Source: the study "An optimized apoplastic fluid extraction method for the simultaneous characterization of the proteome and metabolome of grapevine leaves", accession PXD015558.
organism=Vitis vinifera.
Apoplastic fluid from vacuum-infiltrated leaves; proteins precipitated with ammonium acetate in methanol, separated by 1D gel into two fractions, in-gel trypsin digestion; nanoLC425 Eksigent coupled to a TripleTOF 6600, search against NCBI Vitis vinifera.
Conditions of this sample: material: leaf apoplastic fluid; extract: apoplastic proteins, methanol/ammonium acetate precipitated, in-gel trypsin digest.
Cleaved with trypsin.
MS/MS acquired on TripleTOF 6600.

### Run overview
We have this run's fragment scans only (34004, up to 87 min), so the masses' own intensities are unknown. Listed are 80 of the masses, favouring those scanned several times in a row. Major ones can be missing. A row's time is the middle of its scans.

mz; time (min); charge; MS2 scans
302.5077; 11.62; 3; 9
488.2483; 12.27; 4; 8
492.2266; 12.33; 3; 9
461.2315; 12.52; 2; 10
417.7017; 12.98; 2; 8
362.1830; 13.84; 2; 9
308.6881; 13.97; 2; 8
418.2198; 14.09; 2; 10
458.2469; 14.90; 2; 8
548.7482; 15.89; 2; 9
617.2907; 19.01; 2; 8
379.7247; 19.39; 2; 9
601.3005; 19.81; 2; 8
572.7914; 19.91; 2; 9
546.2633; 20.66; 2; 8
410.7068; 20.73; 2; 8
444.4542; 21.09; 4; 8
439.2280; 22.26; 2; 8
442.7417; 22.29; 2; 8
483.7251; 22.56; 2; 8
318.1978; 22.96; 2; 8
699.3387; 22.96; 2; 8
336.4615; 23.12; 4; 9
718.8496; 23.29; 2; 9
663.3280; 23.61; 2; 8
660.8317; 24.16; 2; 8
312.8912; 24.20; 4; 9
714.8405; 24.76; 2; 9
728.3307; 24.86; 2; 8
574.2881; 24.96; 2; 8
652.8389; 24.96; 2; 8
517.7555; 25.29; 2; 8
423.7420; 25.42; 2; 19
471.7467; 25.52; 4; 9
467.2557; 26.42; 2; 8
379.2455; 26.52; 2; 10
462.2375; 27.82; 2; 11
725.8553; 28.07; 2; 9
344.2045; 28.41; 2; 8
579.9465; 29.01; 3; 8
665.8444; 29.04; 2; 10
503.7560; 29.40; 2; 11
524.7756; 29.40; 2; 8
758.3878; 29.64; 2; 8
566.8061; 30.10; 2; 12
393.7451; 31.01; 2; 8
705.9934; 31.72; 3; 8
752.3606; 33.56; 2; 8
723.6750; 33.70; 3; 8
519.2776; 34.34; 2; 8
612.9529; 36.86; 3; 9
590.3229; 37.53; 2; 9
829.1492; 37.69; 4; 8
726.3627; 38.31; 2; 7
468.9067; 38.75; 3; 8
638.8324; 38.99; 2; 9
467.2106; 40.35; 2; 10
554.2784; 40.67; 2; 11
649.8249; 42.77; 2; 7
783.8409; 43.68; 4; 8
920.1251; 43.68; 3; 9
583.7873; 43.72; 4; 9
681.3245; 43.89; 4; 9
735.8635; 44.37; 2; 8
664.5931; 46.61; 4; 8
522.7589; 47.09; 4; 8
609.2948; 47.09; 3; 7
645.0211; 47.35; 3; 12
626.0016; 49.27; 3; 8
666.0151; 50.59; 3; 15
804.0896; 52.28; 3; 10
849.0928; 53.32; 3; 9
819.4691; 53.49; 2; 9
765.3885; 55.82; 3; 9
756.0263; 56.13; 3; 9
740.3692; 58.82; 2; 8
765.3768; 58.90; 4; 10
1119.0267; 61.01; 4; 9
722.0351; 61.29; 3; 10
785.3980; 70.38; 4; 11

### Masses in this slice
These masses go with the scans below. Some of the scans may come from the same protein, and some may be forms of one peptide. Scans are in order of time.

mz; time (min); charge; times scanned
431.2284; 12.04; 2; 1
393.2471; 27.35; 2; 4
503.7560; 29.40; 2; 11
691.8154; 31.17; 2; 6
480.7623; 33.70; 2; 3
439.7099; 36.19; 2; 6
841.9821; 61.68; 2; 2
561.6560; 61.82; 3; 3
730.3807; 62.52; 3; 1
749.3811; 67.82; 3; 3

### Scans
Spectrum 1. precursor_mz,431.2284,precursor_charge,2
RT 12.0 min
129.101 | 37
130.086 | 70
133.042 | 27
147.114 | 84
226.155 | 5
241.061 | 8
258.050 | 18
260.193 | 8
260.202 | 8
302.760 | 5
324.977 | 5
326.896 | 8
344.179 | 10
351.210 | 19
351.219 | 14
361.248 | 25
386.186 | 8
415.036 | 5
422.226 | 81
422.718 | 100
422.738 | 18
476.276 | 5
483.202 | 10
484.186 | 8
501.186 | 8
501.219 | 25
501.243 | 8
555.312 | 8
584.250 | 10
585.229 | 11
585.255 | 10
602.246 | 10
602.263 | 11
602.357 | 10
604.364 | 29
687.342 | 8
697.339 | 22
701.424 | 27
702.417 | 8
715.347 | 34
Assignment: C[+57.0215]PKDTLK (0.99)
Assignments:
147.11	y1
260.19	y2
361.25	y3
476.28	y4
604.36	y5
701.42	y6
351.21	y6 2+
386.19	b3
501.22	b4
602.26	b5
715.35	b6
129.10	y1-H2O
130.09	y1-NH3
483.20	b4-H2O
484.19	b4-NH3
584.25	b5-H2O
585.23	b5-NH3
697.34	b6-H2O
133.04	a1
422.23	parent-H2O 2+
422.72	parent-NH3 2+
226.16	internal PK
555.31	internal PKDTL
702.42	y6 iso1

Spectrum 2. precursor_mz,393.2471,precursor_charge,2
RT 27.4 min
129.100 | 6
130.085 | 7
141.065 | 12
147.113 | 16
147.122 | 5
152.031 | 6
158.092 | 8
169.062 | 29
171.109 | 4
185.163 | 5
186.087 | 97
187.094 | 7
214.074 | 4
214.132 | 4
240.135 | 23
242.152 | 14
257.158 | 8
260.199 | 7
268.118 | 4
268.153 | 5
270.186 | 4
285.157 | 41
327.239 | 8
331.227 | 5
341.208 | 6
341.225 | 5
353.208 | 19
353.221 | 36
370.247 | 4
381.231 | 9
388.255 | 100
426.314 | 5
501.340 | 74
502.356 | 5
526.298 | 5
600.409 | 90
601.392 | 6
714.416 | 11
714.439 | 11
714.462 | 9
Assignment: ANVLGAIK (0.98)
Assignments:
147.11	y1
260.20	y2
388.26	y4
501.34	y5
600.41	y6
714.46	y7
186.09	b2
285.16	b3
526.30	b6
129.10	y1-H2O
130.09	y1-NH3
370.25	y4-H2O
169.06	b2-NH3
158.09	a2
257.16	a3
242.15	internal LGA
270.19	internal VLG
187.09	b2 iso1

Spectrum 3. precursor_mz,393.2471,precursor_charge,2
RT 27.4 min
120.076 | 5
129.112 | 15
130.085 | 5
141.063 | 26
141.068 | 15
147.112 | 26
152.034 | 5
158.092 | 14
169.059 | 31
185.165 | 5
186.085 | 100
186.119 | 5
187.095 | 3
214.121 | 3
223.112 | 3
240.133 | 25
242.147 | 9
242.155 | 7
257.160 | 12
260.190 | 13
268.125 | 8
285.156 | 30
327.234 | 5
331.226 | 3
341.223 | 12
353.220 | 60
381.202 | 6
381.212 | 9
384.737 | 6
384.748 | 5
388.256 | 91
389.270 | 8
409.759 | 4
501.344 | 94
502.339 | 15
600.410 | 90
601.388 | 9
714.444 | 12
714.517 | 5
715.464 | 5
The same precursor as scan 2 and at about the same time. The peaks in common include scan 2's b2, b3, y1, y4, y5 and y6.
Assignment: ANVLGAIK (0.98)
Assignments:
147.11	y1
260.19	y2
331.23	y3
388.26	y4
501.34	y5
600.41	y6
714.44	y7
186.09	b2
285.16	b3
130.09	y1-NH3
186.12	y4-NH3 2+
169.06	b2-NH3
268.13	b3-NH3
381.21	b4-NH3
158.09	a2
257.16	a3
384.74	parent-NH3 2+
214.12	internal NV
242.15	internal LGA
341.22	internal VLGA
502.34	y5 iso1

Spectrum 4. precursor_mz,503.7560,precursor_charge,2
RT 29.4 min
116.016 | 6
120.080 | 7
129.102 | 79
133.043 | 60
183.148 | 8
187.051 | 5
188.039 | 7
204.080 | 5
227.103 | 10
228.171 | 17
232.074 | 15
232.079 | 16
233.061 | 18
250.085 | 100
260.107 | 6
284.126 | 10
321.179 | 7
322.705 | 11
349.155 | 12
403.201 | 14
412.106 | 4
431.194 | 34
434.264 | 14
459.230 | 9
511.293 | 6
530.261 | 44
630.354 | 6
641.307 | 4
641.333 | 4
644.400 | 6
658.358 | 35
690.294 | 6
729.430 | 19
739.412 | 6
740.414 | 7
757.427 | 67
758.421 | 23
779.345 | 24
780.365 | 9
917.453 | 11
Assignment: KVPEGFVC[+57.0215]A (0.99)
Assignments:
250.09	y2
349.16	y3
779.35	y7
228.17	b2
511.29	b5
658.36	b6
757.43	b7
917.45	b8
459.23	b8 2+
232.07	y2-H2O
641.33	b6-NH3
739.41	b7-H2O
740.41	b7-NH3
630.35	a6
729.43	a7
227.10	internal PE
260.11	internal VC[+57.0215]
284.13	internal PEG
431.19	internal PEGF
530.26	internal PEGFV
690.29	internal PEGFVC[+57.0215]
120.08	Imm-F
133.04	Imm-C(cam)
758.42	b7 iso1

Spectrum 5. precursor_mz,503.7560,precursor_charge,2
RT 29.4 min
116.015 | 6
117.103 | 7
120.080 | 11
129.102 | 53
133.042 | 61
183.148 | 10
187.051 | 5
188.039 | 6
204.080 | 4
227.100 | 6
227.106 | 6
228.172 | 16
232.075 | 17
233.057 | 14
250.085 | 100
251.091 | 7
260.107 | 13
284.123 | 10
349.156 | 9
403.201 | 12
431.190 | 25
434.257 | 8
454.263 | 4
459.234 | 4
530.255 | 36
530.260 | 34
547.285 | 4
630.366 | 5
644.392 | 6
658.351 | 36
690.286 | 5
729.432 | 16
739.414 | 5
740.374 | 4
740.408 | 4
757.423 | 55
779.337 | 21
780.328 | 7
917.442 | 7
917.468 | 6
Same precursor as scan 4 and at about the same time. Shared peaks include that scan's b2, b6, b7, b8, b8 2+, y2, y3 and y7.
Assignment: KVPEGFVC[+57.0215]A (0.99)
Assignments:
250.09	y2
349.16	y3
779.34	y7
228.17	b2
454.26	b4
658.35	b6
757.42	b7
917.47	b8
459.23	b8 2+
232.08	y2-H2O
739.41	b7-H2O
740.41	b7-NH3
630.37	a6
729.43	a7
227.10	internal PE
260.11	internal VC[+57.0215]
284.12	internal PEG
431.19	internal PEGF
530.26	internal PEGFV
690.29	internal PEGFVC[+57.0215]
120.08	Imm-F
133.04	Imm-C(cam)
251.09	y2 iso1
780.33	y7 iso1

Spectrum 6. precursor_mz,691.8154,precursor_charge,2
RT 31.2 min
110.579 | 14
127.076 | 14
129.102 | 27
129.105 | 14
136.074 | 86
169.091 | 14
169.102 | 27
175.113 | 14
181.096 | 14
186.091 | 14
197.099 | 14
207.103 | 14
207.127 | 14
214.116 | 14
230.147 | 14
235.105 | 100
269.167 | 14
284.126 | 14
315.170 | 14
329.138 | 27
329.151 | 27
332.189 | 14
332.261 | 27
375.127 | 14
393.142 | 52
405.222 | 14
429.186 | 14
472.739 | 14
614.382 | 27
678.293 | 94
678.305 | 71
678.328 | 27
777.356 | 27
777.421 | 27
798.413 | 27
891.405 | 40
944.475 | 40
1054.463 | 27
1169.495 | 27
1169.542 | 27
Assignment: VNDYNVWC[+57.0215]GQK (0.99)
Assignments:
332.19	y3
678.31	y5
777.36	y6
1054.46	y8
1169.50	y9
214.12	b2
329.15	b3
891.41	b7
129.10	y1-H2O
315.17	y3-NH3
393.14	internal NDY
136.07	Imm-Y

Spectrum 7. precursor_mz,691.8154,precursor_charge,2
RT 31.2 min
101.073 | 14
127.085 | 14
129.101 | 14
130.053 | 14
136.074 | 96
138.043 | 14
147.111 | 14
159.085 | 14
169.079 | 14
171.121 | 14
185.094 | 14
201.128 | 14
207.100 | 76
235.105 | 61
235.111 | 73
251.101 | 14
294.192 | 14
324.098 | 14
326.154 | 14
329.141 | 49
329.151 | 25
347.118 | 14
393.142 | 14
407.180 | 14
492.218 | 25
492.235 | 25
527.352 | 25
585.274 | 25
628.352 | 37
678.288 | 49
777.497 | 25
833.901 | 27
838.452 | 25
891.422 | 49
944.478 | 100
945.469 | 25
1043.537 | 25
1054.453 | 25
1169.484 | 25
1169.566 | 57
Same precursor as scan 6 and at about the same time. Recurring here: that scan's b7, y8 and y9.
Assignment: VNDYNVWC[+57.0215]GQK (0.99)
Assignments:
147.11	y1
678.29	y5
1054.45	y8
1169.48	y9
585.27	y9 2+
329.14	b3
492.22	b4
891.42	b7
129.10	y1-H2O
393.14	internal NDY
101.07	Imm-Q
136.07	Imm-Y

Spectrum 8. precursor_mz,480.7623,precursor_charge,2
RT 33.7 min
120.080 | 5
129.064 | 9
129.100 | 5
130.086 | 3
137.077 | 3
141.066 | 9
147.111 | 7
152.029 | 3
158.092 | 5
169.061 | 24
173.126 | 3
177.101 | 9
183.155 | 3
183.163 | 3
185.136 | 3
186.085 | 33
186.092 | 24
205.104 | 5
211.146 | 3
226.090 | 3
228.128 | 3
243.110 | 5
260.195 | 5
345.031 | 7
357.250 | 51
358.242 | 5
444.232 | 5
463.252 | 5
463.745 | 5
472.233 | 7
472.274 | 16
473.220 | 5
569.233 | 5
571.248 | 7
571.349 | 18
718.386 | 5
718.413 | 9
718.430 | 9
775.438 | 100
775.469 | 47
Assignment: GQGFVDPLK (0.99)
Assignments:
147.11	y1
260.20	y2
357.25	y3
472.27	y4
571.35	y5
718.41	y6
775.44	y7
186.09	b2
243.11	b3
129.10	y1-H2O
130.09	y1-NH3
228.13	y4-NH3 2+
169.06	b2-NH3
226.09	b3-NH3
158.09	a2
472.23	parent-NH3 2+
211.15	internal PL
120.08	Imm-F

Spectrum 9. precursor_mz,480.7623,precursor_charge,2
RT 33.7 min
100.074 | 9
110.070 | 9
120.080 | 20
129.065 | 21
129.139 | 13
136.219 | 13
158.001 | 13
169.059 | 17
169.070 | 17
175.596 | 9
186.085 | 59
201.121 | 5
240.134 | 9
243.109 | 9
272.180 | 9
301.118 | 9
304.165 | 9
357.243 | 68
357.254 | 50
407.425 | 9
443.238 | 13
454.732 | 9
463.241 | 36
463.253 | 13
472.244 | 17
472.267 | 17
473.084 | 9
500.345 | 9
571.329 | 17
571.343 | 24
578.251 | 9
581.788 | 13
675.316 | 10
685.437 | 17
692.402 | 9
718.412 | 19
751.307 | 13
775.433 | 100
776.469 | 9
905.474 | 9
Same precursor as scan 8 and at about the same time. Shared peaks include that scan's b2, b3, y3, y4, y5, y6 and y7.
Assignment: GQGFVDPLK (0.99)
Assignments:
357.25	y3
472.27	y4
571.34	y5
718.41	y6
775.43	y7
186.09	b2
243.11	b3
443.24	y8-H2O 2+
169.06	b2-NH3
472.24	parent-NH3 2+
304.17	internal GFV
120.08	Imm-F

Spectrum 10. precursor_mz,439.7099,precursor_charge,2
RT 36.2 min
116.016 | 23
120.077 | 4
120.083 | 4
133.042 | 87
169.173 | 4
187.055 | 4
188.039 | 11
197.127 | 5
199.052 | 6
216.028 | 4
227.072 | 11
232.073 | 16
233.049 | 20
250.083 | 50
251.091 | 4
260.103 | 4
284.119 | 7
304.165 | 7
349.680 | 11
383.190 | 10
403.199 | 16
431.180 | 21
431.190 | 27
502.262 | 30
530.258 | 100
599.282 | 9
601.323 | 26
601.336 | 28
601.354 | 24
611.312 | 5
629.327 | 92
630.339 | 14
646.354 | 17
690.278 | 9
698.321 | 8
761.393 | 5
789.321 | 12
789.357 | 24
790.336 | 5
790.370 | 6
Against scan 4, this peptide measures about 128.09 Da lighter. Recurring here: that scan's y2. Shifted by that mass: scan 4's b6 to 530.26 (b5 here), b7 to 629.33 (b6 here), b8 to 789.36 (b7 here).
Assignment: VPEGFVC[+57.0215]A (0.99)
Assignments:
250.08	y2
197.13	b2
383.19	b4
530.26	b5
629.33	b6
789.36	b7
232.07	y2-H2O
611.31	b6-H2O
502.26	a5
601.34	a6
431.19	parent-NH3 2+
260.10	internal VC[+57.0215]
284.12	internal PEG
304.17	internal GFV
690.28	internal PEGFVC[+57.0215]
133.04	Imm-C(cam)
251.09	y2 iso1
630.34	b6 iso1
790.37	b7 iso1

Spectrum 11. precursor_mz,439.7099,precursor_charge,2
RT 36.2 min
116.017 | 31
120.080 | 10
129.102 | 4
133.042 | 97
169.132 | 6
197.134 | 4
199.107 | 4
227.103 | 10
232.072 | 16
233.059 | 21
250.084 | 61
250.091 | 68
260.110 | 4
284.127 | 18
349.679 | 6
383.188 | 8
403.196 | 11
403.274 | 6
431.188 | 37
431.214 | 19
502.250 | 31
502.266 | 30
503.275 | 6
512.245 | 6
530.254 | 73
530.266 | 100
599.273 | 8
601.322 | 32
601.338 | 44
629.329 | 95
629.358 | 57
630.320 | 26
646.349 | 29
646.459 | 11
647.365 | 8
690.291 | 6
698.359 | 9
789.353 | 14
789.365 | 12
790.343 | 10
The same precursor as scan 10 and at about the same time. The peaks in common include that scan's b4, b5, b6, b7 and y2.
Assignment: VPEGFVC[+57.0215]A (0.99)
Assignments:
250.08	y2
197.13	b2
383.19	b4
530.27	b5
629.33	b6
789.37	b7
232.07	y2-H2O
512.25	b5-H2O
169.13	a2
502.27	a5
601.34	a6
431.19	parent-NH3 2+
284.13	internal PEG
690.29	internal PEGFVC[+57.0215]
120.08	Imm-F
133.04	Imm-C(cam)
503.28	a5 iso1

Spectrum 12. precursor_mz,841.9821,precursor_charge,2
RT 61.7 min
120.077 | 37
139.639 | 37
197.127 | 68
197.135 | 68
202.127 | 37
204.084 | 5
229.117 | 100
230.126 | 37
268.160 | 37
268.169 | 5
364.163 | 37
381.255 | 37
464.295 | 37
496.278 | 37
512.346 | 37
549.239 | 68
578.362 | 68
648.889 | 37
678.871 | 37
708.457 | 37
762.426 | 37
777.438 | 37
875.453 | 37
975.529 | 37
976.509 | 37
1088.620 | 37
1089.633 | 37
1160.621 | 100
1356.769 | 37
Assignment: VEVPVALTLLVNAC[+57.0215]GK (0.90)
Assignments:
364.16	y3
549.24	y5
975.53	y9
1088.62	y10
229.12	b2
268.17	internal PVA
381.26	internal PVAL
1089.63	y10 iso1

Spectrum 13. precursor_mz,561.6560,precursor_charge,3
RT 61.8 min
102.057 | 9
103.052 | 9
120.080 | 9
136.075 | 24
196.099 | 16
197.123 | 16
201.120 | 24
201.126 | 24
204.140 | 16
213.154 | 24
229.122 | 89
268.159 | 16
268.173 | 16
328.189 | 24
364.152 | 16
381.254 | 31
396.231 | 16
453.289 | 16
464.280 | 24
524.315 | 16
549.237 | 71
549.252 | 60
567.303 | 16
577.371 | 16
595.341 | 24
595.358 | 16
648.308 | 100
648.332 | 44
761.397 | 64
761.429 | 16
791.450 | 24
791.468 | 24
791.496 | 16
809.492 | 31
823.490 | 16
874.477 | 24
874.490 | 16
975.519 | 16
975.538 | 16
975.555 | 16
Same neutral mass as scan 12, at another charge and at about the same time. Recurring here: scan 12's b2, y5 and y9.
Assignment: VEVPVALTLLVNAC[+57.0215]GK (0.99)
Assignments:
204.14	y2
364.15	y3
549.25	y5
648.31	y6
761.40	y7
874.48	y8
975.54	y9
229.12	b2
328.19	b3
524.32	b5
595.34	b6
809.49	b8
791.47	b8-H2O
201.13	a2
381.25	internal PVAL
102.06	Imm-E

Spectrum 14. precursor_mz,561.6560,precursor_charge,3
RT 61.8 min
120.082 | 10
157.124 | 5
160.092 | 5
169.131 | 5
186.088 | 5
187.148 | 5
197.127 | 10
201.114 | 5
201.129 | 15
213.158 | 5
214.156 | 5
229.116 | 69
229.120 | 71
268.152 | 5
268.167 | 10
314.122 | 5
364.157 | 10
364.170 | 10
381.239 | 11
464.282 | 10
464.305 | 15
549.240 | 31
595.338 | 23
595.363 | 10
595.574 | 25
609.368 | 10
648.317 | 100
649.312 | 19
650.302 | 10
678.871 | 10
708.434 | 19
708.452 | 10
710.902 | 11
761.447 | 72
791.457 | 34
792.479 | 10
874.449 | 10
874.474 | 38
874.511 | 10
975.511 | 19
Same precursor as scan 13 and at about the same time. Recurring here: scan 13's b2, b6, y5, y6 and y8.
Assignment: VEVPVALTLLVNAC[+57.0215]GK (0.90)
Assignments:
364.17	y3
549.24	y5
648.32	y6
874.47	y8
975.51	y9
229.12	b2
595.34	b6
708.43	b7
791.46	b8-H2O
201.13	a2
169.13	internal VP-CO
186.09	internal NA
197.13	internal VP
213.16	internal LV
229.12	internal EV
268.17	internal PVA
649.31	y6 iso1

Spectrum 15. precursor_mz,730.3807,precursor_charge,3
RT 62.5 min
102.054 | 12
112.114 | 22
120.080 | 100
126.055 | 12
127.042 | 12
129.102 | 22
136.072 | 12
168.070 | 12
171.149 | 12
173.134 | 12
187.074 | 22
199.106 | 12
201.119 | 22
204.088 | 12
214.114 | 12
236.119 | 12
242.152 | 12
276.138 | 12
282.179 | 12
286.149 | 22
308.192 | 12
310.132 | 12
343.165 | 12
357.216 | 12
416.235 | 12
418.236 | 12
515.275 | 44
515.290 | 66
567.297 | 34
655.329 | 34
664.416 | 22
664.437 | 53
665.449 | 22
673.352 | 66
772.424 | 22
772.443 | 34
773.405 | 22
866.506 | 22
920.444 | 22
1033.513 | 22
Assignment: FGACANWLGLVGEVVGTPPSSK (0.90)
Assignments:
418.24	y4
515.28	y5
673.35	y7
772.42	y8
276.14	b3
920.44	b9
1033.51	b10
129.10	y1-H2O
655.33	y7-H2O
286.15	internal VGE
357.22	internal VVGT
102.05	Imm-E
120.08	Imm-F

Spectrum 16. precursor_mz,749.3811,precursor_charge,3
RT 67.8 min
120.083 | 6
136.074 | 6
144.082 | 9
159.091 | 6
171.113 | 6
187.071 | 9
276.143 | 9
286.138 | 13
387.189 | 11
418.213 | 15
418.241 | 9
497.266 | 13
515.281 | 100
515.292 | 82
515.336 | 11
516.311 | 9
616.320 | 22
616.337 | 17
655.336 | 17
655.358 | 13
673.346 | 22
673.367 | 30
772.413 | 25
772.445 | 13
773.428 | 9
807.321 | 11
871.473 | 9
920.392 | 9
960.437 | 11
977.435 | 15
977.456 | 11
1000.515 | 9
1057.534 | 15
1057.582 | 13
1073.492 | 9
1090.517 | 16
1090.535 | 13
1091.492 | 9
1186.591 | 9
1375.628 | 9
Compared with scan 15, the neutral mass is about 57.00 Da heavier. The peaks in common include scan 15's b3, y4, y5, y7 and y8. Shifted by that mass: scan 15's b9 to 977.44, b10 to 1090.52.
Assignment: FGAC[+57.0215]ANWLGLVGEVVGTPPSSK (0.99)
Assignments:
418.24	y4
515.28	y5
616.34	y6
673.35	y7
772.41	y8
871.47	y9
1000.52	y10
1057.53	y11
276.14	b3
807.32	b7
920.39	b8
977.44	b9
1090.52	b10
1375.63	b13
497.27	y5-H2O
655.34	y7-H2O
655.36	y14-NH3 2+
977.46	y19-NH3 2+
960.44	b9-NH3
1073.49	b10-NH3
171.11	internal LG
187.07	internal GE
286.14	internal VGE
120.08	Imm-F
159.09	Imm-W
773.43	y8 iso1

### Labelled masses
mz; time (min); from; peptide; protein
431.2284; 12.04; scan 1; C[+57.0215]PKDTLK; Bifunctional inhibitor/plant lipid transfer protein/seed storage helical domain-containing protein (A0ABY9DDR4)
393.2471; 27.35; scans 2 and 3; ANVLGAIK; Bifunctional inhibitor/plant lipid transfer protein/seed storage helical domain-containing protein (A0ABY9DDR4)
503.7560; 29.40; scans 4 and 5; KVPEGFVC[+57.0215]A; Bifunctional inhibitor/plant lipid transfer protein/seed storage helical domain-containing protein (A0ABY9DDR4)
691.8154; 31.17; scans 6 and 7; VNDYNVWC[+57.0215]GQK; GDSL esterase/lipase (A0ABY9DC37)
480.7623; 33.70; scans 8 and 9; GQGFVDPLK; GDSL esterase/lipase (A0ABY9DC37)
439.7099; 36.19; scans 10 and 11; VPEGFVC[+57.0215]A; Bifunctional inhibitor/plant lipid transfer protein/seed storage helical domain-containing protein (A0ABY9DDR4)
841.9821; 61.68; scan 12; VEVPVALTLLVNAC[+57.0215]GK; Bifunctional inhibitor/plant lipid transfer protein/seed storage helical domain-containing protein (A0ABY9DDR4)
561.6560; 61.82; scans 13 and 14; VEVPVALTLLVNAC[+57.0215]GK; Bifunctional inhibitor/plant lipid transfer protein/seed storage helical domain-containing protein (A0ABY9DDR4)
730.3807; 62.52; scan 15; FGACANWLGLVGEVVGTPPSSK; Bifunctional inhibitor/plant lipid transfer protein/seed storage helical domain-containing protein (A0ABY9DDR4)
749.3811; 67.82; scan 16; FGAC[+57.0215]ANWLGLVGEVVGTPPSSK; Bifunctional inhibitor/plant lipid transfer protein/seed storage helical domain-containing protein (A0ABY9DDR4)

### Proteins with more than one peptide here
- Scans 1, 2, 3, 4, 5, 10, 11, 12, 13, 14, 15 and 16: 6 peptides of Bifunctional inhibitor/plant lipid transfer protein/seed storage helical domain-containing protein (VitviT2T_023487, A0ABY9DDR4). These scans cover residues 71-99 and 122-154 of its 154 residues.
- Scans 6, 7, 8 and 9: 2 peptides of GDSL esterase/lipase (VitviT2T_022369, A0ABY9DC37). These scans cover residues 306-314 and 321-331 of its 392 residues.